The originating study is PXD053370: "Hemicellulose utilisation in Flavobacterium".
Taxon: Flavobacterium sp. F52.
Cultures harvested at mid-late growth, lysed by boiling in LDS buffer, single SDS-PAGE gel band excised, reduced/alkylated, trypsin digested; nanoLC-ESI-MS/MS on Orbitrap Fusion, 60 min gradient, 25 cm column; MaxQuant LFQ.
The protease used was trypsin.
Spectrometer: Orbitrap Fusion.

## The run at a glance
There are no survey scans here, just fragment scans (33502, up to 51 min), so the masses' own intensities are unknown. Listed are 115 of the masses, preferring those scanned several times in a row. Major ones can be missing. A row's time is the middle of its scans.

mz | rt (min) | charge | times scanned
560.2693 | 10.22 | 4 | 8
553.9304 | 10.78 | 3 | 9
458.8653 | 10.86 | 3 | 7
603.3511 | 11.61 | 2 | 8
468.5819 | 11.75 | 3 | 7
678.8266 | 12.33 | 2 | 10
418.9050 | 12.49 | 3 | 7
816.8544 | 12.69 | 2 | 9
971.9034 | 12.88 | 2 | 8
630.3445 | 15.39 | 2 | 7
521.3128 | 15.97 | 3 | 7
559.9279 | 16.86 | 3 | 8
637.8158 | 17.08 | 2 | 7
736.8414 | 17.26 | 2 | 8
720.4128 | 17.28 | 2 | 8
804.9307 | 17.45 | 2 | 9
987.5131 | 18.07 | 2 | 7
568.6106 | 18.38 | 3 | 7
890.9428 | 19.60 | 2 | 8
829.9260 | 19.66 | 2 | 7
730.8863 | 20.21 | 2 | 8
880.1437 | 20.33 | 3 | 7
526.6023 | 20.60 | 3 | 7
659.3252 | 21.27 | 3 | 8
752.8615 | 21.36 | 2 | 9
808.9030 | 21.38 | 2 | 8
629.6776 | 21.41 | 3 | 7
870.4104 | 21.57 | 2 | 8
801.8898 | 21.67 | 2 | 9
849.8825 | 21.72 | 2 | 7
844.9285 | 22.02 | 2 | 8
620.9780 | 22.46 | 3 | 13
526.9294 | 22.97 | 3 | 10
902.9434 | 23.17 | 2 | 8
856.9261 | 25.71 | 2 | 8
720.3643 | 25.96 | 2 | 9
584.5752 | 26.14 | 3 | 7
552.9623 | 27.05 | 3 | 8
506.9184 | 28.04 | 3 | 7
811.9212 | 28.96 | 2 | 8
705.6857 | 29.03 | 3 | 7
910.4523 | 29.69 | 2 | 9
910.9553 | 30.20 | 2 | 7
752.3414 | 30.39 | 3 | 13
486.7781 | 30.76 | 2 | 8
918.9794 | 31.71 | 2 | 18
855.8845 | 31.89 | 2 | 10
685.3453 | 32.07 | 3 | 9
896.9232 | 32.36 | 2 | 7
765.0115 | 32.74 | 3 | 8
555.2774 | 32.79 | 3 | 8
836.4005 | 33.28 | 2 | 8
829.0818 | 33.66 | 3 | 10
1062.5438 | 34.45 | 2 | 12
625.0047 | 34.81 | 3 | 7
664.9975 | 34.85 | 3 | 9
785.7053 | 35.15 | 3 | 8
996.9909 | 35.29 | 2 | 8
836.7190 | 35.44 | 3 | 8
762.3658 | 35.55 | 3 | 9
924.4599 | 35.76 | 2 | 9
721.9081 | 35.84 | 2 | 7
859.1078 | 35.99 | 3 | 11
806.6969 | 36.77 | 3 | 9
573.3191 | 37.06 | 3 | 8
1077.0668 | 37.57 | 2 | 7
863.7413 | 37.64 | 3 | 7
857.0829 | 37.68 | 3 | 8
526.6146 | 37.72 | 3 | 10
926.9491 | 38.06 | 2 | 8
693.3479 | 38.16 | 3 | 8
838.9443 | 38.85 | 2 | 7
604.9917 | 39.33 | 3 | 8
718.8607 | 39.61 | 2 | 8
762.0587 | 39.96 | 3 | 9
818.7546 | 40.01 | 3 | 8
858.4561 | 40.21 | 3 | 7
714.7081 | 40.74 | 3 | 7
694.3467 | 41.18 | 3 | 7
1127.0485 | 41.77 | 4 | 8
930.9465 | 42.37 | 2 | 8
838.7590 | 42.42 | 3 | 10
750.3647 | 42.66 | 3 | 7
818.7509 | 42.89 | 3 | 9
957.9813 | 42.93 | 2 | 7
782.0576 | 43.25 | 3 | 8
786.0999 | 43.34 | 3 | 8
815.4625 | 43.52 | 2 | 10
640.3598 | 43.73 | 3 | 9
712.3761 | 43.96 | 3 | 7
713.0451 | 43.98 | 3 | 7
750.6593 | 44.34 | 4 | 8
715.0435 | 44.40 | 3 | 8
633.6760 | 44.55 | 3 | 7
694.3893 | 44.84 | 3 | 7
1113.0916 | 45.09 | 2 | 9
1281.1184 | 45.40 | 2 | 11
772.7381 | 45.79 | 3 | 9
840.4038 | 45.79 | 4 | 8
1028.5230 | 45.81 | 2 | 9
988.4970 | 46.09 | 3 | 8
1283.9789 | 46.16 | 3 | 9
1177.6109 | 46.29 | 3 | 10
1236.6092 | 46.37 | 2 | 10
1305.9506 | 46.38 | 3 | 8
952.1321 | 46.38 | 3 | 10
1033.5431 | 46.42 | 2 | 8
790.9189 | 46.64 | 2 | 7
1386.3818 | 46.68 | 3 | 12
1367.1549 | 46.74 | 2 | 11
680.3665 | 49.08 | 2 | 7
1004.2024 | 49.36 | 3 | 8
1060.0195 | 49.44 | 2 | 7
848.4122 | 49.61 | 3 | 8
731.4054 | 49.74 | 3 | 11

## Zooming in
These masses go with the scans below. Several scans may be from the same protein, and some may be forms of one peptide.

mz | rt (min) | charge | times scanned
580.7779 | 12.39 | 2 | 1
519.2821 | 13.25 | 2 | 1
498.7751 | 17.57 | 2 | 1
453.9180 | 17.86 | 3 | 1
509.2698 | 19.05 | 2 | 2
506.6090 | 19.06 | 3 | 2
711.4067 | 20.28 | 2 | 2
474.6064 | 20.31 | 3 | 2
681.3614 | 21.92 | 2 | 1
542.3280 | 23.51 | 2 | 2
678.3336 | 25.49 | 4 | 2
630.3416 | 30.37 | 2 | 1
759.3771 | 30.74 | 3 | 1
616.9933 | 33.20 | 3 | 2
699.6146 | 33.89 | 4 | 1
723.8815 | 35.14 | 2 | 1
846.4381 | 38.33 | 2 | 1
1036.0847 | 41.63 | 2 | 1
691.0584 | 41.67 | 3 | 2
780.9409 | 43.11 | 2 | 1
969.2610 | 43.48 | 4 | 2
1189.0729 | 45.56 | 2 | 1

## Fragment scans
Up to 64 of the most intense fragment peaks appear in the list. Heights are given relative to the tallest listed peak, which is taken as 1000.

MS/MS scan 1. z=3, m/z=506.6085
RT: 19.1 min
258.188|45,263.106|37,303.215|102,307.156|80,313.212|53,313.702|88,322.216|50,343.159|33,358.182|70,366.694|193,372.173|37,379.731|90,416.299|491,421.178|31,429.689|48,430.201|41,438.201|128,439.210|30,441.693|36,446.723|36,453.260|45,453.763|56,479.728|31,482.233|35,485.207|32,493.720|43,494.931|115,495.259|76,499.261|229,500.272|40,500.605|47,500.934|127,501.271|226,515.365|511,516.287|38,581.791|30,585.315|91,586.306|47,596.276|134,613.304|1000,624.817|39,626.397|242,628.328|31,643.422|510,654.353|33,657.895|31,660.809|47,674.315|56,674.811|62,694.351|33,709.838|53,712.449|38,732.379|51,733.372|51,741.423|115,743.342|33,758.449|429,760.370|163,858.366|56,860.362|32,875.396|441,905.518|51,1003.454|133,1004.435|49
Peak annotations: y2 303.215, y3 416.299, y4 515.365, y4(2+) 258.188, y5 643.422, y5(2+) 322.216, y6 758.449, y6(2+) 379.731, y7 905.518, y7(2+) 453.260, y10(2+) 624.817, b4 499.261, b5 613.304, b5(2+) 307.156, b6 760.370, b7 875.396, b7(2+) 438.201, b8 1003.454, y5-NH3 626.397, y5-NH3(2+) 313.702, y6-NH3 741.423, y8-H2O(2+) 501.271, y11-NH3(2+) 694.351, b4-NH3 482.233, b5-NH3 596.276, b6-NH3 743.342, b6-NH3(2+) 372.173, b7-NH3 858.366, b7-NH3(2+) 429.689, b8-NH3(2+) 493.720, a6 732.379, parent-H2O(3+) 500.605, parent-NH3(3+) 500.934, int. DQV 343.159
Sequence: LRDNNFDQVIKR
Reliability: 99%
Could also be: none close

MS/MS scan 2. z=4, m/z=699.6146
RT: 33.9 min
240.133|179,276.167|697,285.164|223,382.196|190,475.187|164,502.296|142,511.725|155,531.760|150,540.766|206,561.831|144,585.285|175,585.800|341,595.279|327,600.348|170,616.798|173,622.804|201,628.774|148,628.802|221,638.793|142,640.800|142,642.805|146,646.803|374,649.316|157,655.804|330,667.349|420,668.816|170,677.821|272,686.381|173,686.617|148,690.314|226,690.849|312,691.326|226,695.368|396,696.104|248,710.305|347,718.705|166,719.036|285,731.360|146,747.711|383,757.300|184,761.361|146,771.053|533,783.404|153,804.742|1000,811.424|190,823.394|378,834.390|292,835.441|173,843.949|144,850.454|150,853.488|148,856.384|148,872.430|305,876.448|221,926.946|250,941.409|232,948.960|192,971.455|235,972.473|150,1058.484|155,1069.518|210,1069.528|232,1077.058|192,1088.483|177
Peak annotations: y2 276.167, y5 595.279, y6 710.305, y7 823.394, y9(2+) 540.766, y14(2+) 811.424, y19(2+) 1077.058, y21(3+) 771.053, y22(3+) 804.742, y9-H2O(2+) 531.760, b9-H2O 783.404, parent-NH3(4+) 695.368
Sequence: GLNVTASASVHHLVLTDEKLDGFDTR
Reliability: 90%
Could also be: none close

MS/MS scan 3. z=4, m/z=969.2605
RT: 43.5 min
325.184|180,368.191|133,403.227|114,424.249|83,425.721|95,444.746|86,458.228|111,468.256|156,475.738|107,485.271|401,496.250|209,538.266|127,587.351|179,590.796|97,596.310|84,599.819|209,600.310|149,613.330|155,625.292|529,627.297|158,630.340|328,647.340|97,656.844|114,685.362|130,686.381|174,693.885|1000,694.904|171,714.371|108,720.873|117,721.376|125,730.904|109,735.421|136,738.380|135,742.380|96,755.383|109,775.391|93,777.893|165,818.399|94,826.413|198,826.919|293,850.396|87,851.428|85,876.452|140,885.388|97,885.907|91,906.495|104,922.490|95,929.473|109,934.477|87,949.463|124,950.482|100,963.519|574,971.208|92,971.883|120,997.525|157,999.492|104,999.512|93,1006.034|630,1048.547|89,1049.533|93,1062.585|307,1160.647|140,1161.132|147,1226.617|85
Peak annotations: y4 403.227, y6 587.351, y9 906.495, y10 963.519, y11 1062.585, y14(2+) 693.885, y21(2+) 1006.034, y24(2+) 1160.647, b6 485.271, b7 613.330, y9-H2O(2+) 444.746, y21-NH3(2+) 997.525, b5-H2O 368.191, b7-NH3 596.310, int. PQV 325.184, int. PGGVGQ 496.250
Sequence: SAGVAVQQAADVTLENPVLPGGVGQEPQVVGTAFALAANK
Reliability: 90%
Could also be: none close

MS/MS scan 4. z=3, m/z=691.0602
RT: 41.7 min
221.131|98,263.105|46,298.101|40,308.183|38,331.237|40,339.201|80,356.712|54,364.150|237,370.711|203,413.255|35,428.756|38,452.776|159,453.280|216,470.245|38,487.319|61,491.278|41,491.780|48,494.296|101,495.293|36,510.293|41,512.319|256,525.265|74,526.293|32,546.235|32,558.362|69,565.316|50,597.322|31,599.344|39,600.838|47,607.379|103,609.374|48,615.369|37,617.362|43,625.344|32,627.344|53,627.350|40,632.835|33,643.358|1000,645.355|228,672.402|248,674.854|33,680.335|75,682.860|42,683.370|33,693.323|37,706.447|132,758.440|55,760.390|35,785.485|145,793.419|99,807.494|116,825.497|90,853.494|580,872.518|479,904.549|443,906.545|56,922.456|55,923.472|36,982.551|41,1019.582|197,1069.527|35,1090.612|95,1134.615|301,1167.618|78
Peak annotations: y3 331.237, y4 494.296, y5 607.379, y6 706.447, y7 807.494, y8 904.549, y8(2+) 452.776, y9 1019.582, y9(2+) 510.293, y10 1090.612, b4 512.319, b5 643.358, b6(2+) 370.711, b7 853.494, b8(2+) 491.278, b10 1167.618, b11(2+) 632.835, b12(2+) 683.370, y11-H2O(2+) 600.838, b4-NH3 495.293, b5-H2O 625.344, b12-NH3(2+) 674.854, a7 825.497, int. PLQ 339.201, int. MPLQ 470.245, int. PLQAD 525.265, int. PTVIYA 645.355, b8(2+) 13C 491.780
Sequence: LRLEMPLQADPTVIYALK
Reliability: 99%
Could also be: none close
Probably co-isolated: TFDFSLNAGLGLK [z=2] - b3 364.150, y5 487.319, y6 558.362, y7 672.402, y8 785.485, y9 872.518, y11 1134.615

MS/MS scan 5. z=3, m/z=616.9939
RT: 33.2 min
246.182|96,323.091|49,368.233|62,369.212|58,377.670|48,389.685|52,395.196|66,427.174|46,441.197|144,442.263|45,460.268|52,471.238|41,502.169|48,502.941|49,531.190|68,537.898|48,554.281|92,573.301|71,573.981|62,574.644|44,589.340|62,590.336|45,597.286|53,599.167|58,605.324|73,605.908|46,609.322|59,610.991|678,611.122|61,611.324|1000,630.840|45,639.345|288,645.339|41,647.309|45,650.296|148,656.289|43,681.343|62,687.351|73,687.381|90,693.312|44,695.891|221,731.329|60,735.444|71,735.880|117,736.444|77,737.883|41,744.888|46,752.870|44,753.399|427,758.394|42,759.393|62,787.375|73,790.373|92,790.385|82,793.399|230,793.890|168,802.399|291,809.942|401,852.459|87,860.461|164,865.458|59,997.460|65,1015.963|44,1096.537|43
Peak annotations: y2 246.182, y4 460.268, y6 735.444, y11(2+) 639.345, y12(2+) 695.891, y13(2+) 753.399, y14(2+) 809.942, y15(2+) 860.461, y15(3+) 573.981, b13(2+) 744.888, b14(2+) 802.399, y4-H2O 442.263, y11-NH3(2+) 630.840, y12-NH3(2+) 687.381, b4-H2O 441.197, b5-H2O 554.281, b9-H2O 997.460, b10-H2O 1096.537, b13-H2O(2+) 735.880, b14-H2O(2+) 793.399, b14-NH3(2+) 793.890, parent-H2O(3+) 610.991, parent-NH3(3+) 611.324
Sequence: ETLDLGRDDVFKVDVK
Reliability: 99%
Could also be: none close

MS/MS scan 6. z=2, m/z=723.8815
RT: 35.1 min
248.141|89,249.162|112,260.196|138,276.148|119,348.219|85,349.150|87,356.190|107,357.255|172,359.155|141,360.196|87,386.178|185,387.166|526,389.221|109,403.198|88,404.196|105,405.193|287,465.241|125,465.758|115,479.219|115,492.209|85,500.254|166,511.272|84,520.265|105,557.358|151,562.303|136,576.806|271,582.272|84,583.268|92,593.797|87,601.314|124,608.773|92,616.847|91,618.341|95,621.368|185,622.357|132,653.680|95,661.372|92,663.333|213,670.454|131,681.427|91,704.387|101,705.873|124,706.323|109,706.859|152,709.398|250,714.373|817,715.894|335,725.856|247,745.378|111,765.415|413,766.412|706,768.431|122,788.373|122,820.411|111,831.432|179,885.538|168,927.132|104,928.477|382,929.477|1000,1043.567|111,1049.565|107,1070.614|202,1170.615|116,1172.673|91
Peak annotations: none made
Sequence: no reliable match

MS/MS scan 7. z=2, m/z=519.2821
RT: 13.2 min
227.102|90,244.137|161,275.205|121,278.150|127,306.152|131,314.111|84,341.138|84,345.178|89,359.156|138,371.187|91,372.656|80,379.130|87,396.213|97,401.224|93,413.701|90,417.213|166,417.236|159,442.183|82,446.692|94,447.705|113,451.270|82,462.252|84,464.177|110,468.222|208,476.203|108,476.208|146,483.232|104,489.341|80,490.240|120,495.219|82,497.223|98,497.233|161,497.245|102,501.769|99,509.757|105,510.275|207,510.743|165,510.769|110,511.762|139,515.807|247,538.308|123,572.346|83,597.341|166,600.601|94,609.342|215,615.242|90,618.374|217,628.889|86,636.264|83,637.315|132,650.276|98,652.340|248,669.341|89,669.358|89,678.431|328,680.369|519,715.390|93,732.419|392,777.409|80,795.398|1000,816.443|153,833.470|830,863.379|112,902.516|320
Peak annotations: y2 275.205, y4 489.341, y5 618.374, y6 732.419, y7 833.470, y7(2+) 417.236, b6 650.276, y6-NH3 715.390, y7-NH3 816.443, a3 278.150, parent-H2O(2+) 510.275, parent-NH3(2+) 510.769
Sequence: GFTNETIKK
Reliability: 99%
Could also be: none close

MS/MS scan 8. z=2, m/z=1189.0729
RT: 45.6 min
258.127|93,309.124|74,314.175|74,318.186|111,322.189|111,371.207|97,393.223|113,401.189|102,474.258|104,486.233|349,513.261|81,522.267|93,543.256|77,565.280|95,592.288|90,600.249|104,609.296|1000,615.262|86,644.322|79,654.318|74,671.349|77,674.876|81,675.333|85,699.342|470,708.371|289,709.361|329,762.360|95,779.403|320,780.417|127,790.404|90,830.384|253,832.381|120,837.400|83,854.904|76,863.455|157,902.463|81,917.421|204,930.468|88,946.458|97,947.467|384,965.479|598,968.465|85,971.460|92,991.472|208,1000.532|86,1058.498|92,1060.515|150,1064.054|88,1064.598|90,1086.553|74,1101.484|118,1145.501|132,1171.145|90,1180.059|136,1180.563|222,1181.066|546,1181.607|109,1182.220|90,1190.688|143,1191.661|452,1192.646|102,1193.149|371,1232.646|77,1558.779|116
Peak annotations: y2 322.189, y3 393.223, y4 522.267, y5 609.296, y6 708.371, y7 779.403, y8 965.479, y11 1232.646, y18(2+) 946.458, y20(2+) 1060.515, b2 258.127, b3 371.207, b4 486.233, b5 543.256, b7 699.342, b8 830.384, b9 917.421, b11 1145.501, y8-H2O 947.467, a7 671.349, parent-H2O(2+) 1180.059, parent-NH3(2+) 1180.563, parent-NH3(2+) 13C 1181.066
Sequence: WALDGGVMSNNPAVWAVSEAFR
Reliability: 99%
Could also be: none close

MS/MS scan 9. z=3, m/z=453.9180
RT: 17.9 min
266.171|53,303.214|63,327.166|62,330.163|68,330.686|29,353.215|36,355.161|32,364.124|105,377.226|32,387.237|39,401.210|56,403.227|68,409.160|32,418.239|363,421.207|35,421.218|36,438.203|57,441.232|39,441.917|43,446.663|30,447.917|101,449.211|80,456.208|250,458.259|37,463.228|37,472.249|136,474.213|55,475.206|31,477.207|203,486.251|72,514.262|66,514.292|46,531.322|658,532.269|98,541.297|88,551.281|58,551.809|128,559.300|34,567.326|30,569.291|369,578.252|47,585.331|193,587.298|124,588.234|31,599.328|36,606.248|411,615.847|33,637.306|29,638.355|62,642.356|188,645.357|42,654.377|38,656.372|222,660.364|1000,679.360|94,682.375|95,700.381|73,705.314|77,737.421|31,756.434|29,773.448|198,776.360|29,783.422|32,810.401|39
Peak annotations: y2 303.214, y3 418.239, y4 531.322, y4(2+) 266.171, y5 660.364, y5(2+) 330.686, y6 773.448, y9(2+) 551.809, y10(2+) 615.847, b4 474.213, b5 587.298, b6 700.381, y3-NH3 401.210, y4-NH3 514.292, y5-H2O 642.356, y6-NH3 756.434, b3-H2O 327.166, b4-H2O 456.208, b5-H2O 569.291, b6-H2O 682.375, parent-H2O(3+) 447.917, int. SEL 330.163, int. KSEL 458.259, int. EIDR 514.262
Sequence: EKSELLEIDRK
Reliability: 99%
Could also be: none close

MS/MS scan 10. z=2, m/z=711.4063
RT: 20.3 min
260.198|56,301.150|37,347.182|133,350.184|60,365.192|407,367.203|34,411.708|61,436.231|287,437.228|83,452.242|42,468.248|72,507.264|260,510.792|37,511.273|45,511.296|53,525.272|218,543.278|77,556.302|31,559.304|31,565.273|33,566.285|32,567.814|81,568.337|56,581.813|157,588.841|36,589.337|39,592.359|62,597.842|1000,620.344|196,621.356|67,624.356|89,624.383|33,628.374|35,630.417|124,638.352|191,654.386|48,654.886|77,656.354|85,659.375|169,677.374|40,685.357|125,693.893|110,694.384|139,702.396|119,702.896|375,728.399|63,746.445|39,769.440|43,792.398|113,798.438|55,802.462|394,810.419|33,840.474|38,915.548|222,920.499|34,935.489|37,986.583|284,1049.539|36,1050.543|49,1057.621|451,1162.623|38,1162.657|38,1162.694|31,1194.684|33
Peak annotations: y2 260.198, y5 630.417, y7 802.462, y8 915.548, y9 986.583, y10 1057.621, y11 1194.684, y11(2+) 597.842, y12(2+) 654.386, b3 365.192, b4 436.231, b5 507.264, b6 620.344, b7 677.374, b8 792.398, b9 920.499, b10 1049.539, b10(2+) 525.272, b11 1162.623, b11(2+) 581.813, b12(2+) 638.352, y11-H2O(2+) 588.841, y11-NH3(2+) 589.337, b3-H2O 347.182, b9-NH3(2+) 452.242, a6 592.359, parent-H2O(2+) 702.396, parent-NH3(2+) 702.896, int. GDK 301.150
Sequence: NLHAAIGDKEILK
Reliability: 99%
Could also be: none close

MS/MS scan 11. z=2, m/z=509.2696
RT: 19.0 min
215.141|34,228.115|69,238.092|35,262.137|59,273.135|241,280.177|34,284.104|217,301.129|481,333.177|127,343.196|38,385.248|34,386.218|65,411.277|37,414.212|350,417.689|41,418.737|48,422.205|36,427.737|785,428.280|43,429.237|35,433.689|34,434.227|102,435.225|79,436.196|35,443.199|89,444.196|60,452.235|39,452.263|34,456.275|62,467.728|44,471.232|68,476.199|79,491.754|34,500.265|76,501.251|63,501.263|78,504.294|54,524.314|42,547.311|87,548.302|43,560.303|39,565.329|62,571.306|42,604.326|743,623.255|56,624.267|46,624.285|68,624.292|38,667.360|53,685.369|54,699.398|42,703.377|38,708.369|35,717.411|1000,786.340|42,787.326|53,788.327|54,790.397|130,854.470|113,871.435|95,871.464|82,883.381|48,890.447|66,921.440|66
Peak annotations: y2 262.137, y3 333.177, y4 434.227, y5 547.311, y6 604.326, y7 717.411, y8 854.470, y8(2+) 427.737, b2 301.129, b3 414.212, b4 471.232, b6 685.369, b8 871.435, y7-H2O 699.398, y8-H2O(2+) 418.737, b6-H2O 667.360, a2 273.135, a3 386.218, parent-H2O(2+) 500.265, int. GLTA 343.196
Sequence: YHLGLTADK
Reliability: 99%
Could also be: none close

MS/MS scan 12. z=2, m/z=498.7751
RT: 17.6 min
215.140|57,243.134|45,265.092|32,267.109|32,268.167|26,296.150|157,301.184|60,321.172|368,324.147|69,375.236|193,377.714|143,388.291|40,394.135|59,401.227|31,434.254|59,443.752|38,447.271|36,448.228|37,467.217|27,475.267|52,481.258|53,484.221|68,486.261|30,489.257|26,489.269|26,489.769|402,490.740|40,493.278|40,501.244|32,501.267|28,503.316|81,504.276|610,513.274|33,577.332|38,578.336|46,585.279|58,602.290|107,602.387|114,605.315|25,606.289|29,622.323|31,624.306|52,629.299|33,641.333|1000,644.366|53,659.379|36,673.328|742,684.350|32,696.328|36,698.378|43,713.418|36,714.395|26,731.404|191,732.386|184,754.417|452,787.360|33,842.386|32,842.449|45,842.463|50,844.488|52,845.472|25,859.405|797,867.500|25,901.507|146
Peak annotations: y3 375.236, y4 504.276, y5 641.333, y5(2+) 321.172, y6 754.417, y6(2+) 377.714, y7 867.500, y7(2+) 434.254, b2 243.134, b4 493.278, b5 622.323, y4-H2O 486.261, y5-NH3 624.306, b4-H2O 475.267, a2 215.140, parent-H2O(2+) 489.769, int. HE 267.109
Sequence: ELIHESLR
Reliability: 99%
Could also be: none close
Probably co-isolated: HWATYYR [z=2] - b2 324.147, y3 501.244, y4 602.290, y5 673.328, y6 859.405

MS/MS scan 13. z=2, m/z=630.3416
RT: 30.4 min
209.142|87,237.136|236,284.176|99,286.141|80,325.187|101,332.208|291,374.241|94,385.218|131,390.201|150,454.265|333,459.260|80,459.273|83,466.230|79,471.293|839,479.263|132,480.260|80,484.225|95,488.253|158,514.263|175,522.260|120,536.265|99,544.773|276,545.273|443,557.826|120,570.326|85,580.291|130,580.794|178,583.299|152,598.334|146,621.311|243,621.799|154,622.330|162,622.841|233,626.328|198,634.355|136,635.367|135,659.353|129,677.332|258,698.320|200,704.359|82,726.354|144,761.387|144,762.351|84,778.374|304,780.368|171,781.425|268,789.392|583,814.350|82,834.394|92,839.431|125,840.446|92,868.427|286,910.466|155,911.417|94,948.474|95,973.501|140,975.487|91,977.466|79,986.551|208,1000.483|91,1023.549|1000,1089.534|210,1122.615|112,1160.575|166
Peak annotations: y3 374.241, y4 471.293, y5 634.355, y6 781.425, y7 910.466, y8 1023.549, y9 1122.615, b2 237.136, b4 479.263, b5 626.328, b6 789.392, b8 1000.483, y4-NH3 454.265, b3-H2O 332.208, b7-H2O 868.427, a2 209.142, a5 598.334, int. PNL 325.187, int. LEF 390.201, int. YPNL 488.253
Sequence: HVLEFYPNLK
Reliability: 99%
Could also be: none close

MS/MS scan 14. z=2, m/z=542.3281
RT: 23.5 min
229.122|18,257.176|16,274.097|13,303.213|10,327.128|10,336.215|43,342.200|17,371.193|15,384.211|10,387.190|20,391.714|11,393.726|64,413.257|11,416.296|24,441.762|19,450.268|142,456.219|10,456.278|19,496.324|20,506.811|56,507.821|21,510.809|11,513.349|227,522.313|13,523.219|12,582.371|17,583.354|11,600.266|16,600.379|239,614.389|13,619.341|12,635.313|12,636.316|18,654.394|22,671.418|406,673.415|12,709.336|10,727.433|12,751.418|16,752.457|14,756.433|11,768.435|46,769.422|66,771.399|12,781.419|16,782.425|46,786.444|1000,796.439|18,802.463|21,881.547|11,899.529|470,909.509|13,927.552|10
Peak annotations: y2 303.213, y3 416.296, y4 513.349, y5 600.379, y6 671.418, y6(2+) 336.215, y7 786.444, y7(2+) 393.726, y8 899.529, y8(2+) 450.268, y9(2+) 506.811, y4-NH3 496.324, y5-H2O 582.371, y5-NH3 583.354, y6-NH3 654.394, y7-H2O 768.435, y7-NH3 769.422, int. LID 342.200
Sequence: ALIDASPLKR
Reliability: 99%
Could also be: none close

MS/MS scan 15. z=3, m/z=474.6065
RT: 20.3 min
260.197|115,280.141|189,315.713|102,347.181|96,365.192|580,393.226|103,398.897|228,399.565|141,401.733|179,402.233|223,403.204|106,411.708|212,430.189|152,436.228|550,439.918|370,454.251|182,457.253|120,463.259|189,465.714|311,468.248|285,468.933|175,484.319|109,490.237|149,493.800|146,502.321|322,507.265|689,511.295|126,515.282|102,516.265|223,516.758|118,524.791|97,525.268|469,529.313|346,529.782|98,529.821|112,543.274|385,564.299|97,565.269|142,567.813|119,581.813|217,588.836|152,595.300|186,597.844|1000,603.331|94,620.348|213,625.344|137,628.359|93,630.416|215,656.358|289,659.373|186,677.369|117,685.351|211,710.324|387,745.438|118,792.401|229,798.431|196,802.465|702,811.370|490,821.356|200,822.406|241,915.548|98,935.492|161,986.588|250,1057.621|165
The same neutral mass as scan 10, in a different charge state and at about the same time. The peaks in common include that scan's b11(2+), y2, y5, y7, y8, y9, y10 and y11(2+).
Peak annotations: y2 260.197, y4 502.321, y5 630.416, y5(2+) 315.713, y6 745.438, y7 802.465, y7(2+) 401.733, y8 915.548, y9 986.588, y9(2+) 493.800, y10 1057.621, y10(2+) 529.313, y11(2+) 597.844, y11(3+) 398.897, b3 365.192, b4 436.228, b5 507.265, b6 620.348, b7 677.369, b8 792.401, b10(2+) 525.268, b11(2+) 581.813, y7-NH3(2+) 393.226, y11-H2O(2+) 588.836, b3-H2O 347.181, b5-NH3 490.237, b6-NH3 603.331, b10-H2O(2+) 516.265, b10-NH3(2+) 516.758, parent-NH3(3+) 468.933, int. HAA 280.141, int. GDKE 430.189
Sequence: NLHAAIGDKEILK
Reliability: 99%
Could also be: none close

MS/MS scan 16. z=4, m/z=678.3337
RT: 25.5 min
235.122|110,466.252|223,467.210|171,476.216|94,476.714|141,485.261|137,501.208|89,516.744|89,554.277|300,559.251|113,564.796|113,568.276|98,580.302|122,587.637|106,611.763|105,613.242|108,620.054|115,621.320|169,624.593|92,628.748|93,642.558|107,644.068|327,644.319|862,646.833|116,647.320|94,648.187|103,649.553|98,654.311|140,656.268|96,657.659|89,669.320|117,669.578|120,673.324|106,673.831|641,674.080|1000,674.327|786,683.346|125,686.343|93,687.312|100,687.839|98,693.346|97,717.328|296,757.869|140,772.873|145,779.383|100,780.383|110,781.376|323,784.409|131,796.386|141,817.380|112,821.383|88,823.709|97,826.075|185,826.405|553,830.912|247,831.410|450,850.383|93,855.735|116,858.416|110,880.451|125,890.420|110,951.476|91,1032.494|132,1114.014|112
Peak annotations: y7(2+) 466.252, y11(2+) 717.328, y12(2+) 781.376, y13(2+) 830.912, y13(3+) 554.277, y14(2+) 880.451, y19(3+) 780.383, y20(3+) 826.075, y21(3+) 858.416, y21(4+) 644.068, b2 235.122, b4 485.261, b7 850.383, b8(2+) 476.216, b15(2+) 890.420, y4-NH3 559.251, y5-NH3 687.312, y12-NH3(2+) 772.873, b8-H2O(2+) 467.210, b9-H2O 1032.494, b9-H2O(2+) 516.744, b12-H2O(2+) 687.839, b14-NH3(2+) 817.380, parent-H2O(4+) 673.831, parent-NH3(4+) 674.080, y21(4+) 13C 644.319, parent-NH3(4+) 13C 674.327, y13(2+) 13C 831.410
Sequence: HPHIYSDTVVKDEEEVKQNWEK
Reliability: 90%
Could also be: none close

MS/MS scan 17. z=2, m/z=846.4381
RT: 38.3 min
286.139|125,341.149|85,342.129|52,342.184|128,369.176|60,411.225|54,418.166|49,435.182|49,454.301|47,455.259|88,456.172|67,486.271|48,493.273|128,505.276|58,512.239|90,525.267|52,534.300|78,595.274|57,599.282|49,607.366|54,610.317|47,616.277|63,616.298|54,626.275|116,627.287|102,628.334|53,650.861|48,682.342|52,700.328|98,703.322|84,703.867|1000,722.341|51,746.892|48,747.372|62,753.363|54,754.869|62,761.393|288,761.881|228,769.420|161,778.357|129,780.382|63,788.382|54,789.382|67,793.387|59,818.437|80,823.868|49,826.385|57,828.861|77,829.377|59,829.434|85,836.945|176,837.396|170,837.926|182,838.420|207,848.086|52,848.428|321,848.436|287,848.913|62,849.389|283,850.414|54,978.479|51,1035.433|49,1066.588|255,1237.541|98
Peak annotations: y4 493.273, y6 769.420, y9 1066.588, y12(2+) 703.867, b3 286.139, b6 626.275, parent-NH3(2+) 837.926, int. DPE 342.129, int. DPEN 456.172, parent-NH3(2+) 13C 838.420
Sequence: AVDPENPSLYIAFQK
Reliability: 90%
Could also be: none close

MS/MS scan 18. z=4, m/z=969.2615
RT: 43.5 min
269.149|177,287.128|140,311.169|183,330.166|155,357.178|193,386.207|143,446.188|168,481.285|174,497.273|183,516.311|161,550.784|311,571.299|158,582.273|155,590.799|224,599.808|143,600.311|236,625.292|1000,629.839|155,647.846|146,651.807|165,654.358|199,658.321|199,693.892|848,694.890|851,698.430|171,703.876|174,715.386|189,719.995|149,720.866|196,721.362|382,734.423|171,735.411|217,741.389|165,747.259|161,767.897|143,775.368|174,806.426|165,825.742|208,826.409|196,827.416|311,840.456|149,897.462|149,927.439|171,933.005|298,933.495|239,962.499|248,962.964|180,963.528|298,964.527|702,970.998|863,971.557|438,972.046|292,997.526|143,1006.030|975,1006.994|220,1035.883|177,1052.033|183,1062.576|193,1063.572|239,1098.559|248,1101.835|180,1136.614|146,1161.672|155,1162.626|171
Same precursor as scan 3 and at about the same time. The peaks in common include scan 3's y10, y11, y14(2+) and y21(2+).
Peak annotations: y5 516.311, y7 734.423, y10 963.528, y11 1062.576, y12 1161.672, y14(2+) 693.892, y21(2+) 1006.030, b5 386.207, b8 741.389, y21-NH3(2+) 997.526, y11 13C 1063.572
Sequence: SAGVAVQQAADVTLENPVLPGGVGQEPQVVGTAFALAANK
Reliability: 60%
Could also be: none close

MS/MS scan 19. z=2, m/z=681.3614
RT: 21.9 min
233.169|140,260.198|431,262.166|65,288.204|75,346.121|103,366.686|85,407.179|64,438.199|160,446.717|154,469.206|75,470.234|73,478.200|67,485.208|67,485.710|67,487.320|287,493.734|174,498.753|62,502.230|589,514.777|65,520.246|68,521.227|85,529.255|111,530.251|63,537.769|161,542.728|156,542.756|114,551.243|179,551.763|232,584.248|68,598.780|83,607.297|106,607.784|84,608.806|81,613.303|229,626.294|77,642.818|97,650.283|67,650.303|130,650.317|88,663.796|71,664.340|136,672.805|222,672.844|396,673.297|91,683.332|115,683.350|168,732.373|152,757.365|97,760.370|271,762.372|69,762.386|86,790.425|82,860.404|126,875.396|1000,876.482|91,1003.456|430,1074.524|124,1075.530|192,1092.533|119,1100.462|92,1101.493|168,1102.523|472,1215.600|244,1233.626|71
Against scan 1, the neutral mass is about 156.10 Da lighter. The peaks in common include scan 1's b5, b6, b7, b7(2+) and b8. Moved by the same mass: that scan's y3 to 260.198 (y2 here), y5 to 487.320 (y4 here).
Peak annotations: y2 260.198, y4 487.320, y9 1092.533, b5 613.303, b6 760.370, b7 875.396, b7(2+) 438.199, b8 1003.456, b8(2+) 502.230, b9 1102.523, b9(2+) 551.763, b10 1215.600, y9-H2O 1074.524, y9-H2O(2+) 537.769, b9-H2O(2+) 542.756, a6 732.373, parent-NH3(2+) 672.844
Sequence: LRDNNFDQVIK
Reliability: 99%
Could also be: none close

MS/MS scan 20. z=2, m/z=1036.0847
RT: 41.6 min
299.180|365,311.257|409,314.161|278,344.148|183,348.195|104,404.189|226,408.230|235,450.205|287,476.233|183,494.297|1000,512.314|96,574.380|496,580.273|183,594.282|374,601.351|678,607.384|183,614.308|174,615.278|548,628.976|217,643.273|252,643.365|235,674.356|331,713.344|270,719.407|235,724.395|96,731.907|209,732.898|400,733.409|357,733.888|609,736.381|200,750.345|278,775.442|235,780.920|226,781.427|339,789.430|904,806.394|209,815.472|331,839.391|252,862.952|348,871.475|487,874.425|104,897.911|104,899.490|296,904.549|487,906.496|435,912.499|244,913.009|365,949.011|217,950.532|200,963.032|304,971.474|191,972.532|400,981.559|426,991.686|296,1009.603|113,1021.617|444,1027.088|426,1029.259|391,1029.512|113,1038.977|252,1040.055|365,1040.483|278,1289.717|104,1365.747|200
The same neutral mass as scan 4, at another charge and at about the same time. Shared peaks include scan 4's b4, b5, y4, y5 and y8.
Peak annotations: y4 494.297, y5 607.384, y8 904.549, b4 512.314, b5 643.365, b8 981.559, b13(2+) 732.898, b14(2+) 789.430, b16(2+) 906.496, b17(2+) 963.032, b12-H2O(2+) 674.356, b13-NH3(2+) 724.395, b14-NH3(2+) 780.920, parent-H2O(2+) 1027.088, b14-NH3(2+) 13C 781.427
Sequence: LRLEMPLQADPTVIYALK
Reliability: 90%
Could also be: none close

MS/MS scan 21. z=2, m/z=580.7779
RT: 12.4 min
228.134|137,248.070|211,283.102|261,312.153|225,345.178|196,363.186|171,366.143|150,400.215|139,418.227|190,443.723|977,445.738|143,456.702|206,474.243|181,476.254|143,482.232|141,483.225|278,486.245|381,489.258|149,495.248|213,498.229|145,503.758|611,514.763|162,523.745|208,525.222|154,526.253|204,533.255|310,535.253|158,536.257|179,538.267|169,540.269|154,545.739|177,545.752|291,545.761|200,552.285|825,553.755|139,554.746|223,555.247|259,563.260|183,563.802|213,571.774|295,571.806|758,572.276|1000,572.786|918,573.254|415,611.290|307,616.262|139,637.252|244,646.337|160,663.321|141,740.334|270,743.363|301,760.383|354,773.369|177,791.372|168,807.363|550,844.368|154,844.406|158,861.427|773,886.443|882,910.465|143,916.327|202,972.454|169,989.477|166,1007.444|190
Peak annotations: y4 418.227, y5 533.255, y6 646.337, y7 760.383, y8 861.427, y9 989.477, y9(2+) 495.248, y4-H2O 400.215, y7-NH3 743.363, y8-NH3 844.406, y9-NH3 972.454, y9-H2O(2+) 486.245, b3-NH3 283.102, parent-H2O(2+) 571.774
Sequence: GNQTNLDEAAK
Reliability: 99%
Could also be: none close

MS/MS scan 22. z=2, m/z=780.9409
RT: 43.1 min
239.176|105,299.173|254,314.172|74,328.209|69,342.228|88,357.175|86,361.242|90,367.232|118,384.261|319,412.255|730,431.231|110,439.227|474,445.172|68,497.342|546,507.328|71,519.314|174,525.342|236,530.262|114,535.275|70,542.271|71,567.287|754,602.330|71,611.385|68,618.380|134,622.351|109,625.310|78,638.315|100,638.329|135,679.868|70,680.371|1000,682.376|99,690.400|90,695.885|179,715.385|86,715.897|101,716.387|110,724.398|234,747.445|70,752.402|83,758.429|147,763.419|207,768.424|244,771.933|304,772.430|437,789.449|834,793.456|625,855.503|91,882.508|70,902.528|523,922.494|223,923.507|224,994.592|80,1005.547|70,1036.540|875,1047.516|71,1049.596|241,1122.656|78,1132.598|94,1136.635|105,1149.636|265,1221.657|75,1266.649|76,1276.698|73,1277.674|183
Peak annotations: y3 439.227, y4 567.287, y5 680.371, y6 793.456, y7 922.494, y8 1036.540, y9 1149.636, y11 1277.674, y12(2+) 695.885, y13(2+) 724.398, b5 412.255, b6 525.342, b8 768.424, b10 994.592, b11 1122.656, y9-NH3 1132.598, y13-H2O(2+) 715.385, b6-H2O 507.328, b7-NH3 622.351, a5 384.261, a6 497.342, parent-H2O(2+) 771.933, parent-NH3(2+) 772.430, int. AIN 299.173, int. INE 357.175
Sequence: IGLGAINEIIQTYR
Reliability: 99%
Could also be: none close
Probably co-isolated: LALESFLGNVGTTLK [z=2] - y3 361.242, y5 519.314, y6 618.380, y8 789.449, y9 902.528, y10 1049.596, y11 1136.635

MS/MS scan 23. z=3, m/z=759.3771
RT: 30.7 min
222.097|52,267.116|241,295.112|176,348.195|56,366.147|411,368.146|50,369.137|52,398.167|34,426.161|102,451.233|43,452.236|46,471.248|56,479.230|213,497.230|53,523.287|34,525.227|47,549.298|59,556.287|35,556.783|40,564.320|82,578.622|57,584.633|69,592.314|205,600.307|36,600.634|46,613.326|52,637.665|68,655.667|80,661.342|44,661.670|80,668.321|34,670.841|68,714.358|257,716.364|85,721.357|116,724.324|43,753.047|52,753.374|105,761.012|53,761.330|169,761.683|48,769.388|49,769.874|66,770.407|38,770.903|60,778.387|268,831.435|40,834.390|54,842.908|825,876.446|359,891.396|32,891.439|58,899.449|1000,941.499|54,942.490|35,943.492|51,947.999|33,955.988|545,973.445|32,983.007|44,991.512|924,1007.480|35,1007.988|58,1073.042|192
Peak annotations: y9 941.499, y9(2+) 471.248, y10(2+) 549.298, y12(2+) 670.841, y13(2+) 714.358, y14(2+) 778.387, y15(2+) 842.908, y16(2+) 899.449, y17(2+) 955.988, y17(3+) 637.665, y18(2+) 991.512, y18(3+) 661.342, y19(2+) 1073.042, b2 295.112, b3 366.147, b4 479.230, b5 592.314, b6 721.357, b11(2+) 668.321, b17(2+) 973.445, y14-H2O(2+) 769.388, y14-NH3(2+) 769.874, y15-NH3(2+) 834.390, a2 267.116, a4 451.233, a5 564.320, parent-H2O(3+) 753.374
Sequence: MYALLEQSNERPPSAEEIAK
Reliability: 99%
Could also be: none close

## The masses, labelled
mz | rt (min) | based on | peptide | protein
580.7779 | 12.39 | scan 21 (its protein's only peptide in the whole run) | GNQTNLDEAAK | VWA domain-containing protein (A0A444VYC6) (rests on one peptide)
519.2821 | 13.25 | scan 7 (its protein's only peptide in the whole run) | GFTNETIKK | dnaG (rests on one peptide)
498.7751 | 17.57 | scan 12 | ELIHESLR | sigA
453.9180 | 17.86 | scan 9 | EKSELLEIDRK | sufC
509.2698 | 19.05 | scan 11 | YHLGLTADK | -
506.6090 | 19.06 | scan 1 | LRDNNFDQVIKR | mltG
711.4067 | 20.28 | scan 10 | NLHAAIGDKEILK | sufC
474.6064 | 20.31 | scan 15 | NLHAAIGDKEILK | sufC
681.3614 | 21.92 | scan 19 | LRDNNFDQVIK | mltG
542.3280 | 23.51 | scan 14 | ALIDASPLKR | -
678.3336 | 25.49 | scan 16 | HPHIYSDTVVKDEEEVKQNWEK | -
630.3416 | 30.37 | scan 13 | HVLEFYPNLK | -
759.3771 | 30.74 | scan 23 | MYALLEQSNERPPSAEEIAK | sigA
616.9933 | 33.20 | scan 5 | ETLDLGRDDVFKVDVK | -
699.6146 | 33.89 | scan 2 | GLNVTASASVHHLVLTDEKLDGFDTR | -
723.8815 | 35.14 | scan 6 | unknown | -
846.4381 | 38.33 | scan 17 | AVDPENPSLYIAFQK | -
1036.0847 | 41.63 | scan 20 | LRLEMPLQADPTVIYALK | mltG
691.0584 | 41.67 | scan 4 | LRLEMPLQADPTVIYALK | mltG
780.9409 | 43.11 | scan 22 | IGLGAINEIIQTYR | CBS domain containing protein (A0A444VTG5)
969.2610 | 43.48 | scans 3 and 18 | SAGVAVQQAADVTLENPVLPGGVGQEPQVVGTAFALAANK | -
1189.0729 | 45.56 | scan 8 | WALDGGVMSNNPAVWAVSEAFR | -

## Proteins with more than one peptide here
- Scans 1, 4, 19 and 20: 3 peptides of Endolytic murein transglycosylase (mltG, A0A444W3U5, Flavobacterium anhuiense). These scans cover residues 233-262 of its 346 residues.
- Scans 9, 10 and 15: 2 peptides of ATP-dependent transporter SufC (sufC, A0A1G5BKR8, Flavobacterium anhuiense). These scans cover residues 6-18 and 126-136 of its 248 residues.
- Scans 12 and 23: 2 peptides of RNA polymerase primary sigma factor (sigA, A0A1G5B1B9, Flavobacterium anhuiense). These scans cover residues 141-160 and 209-216 of its 287 residues.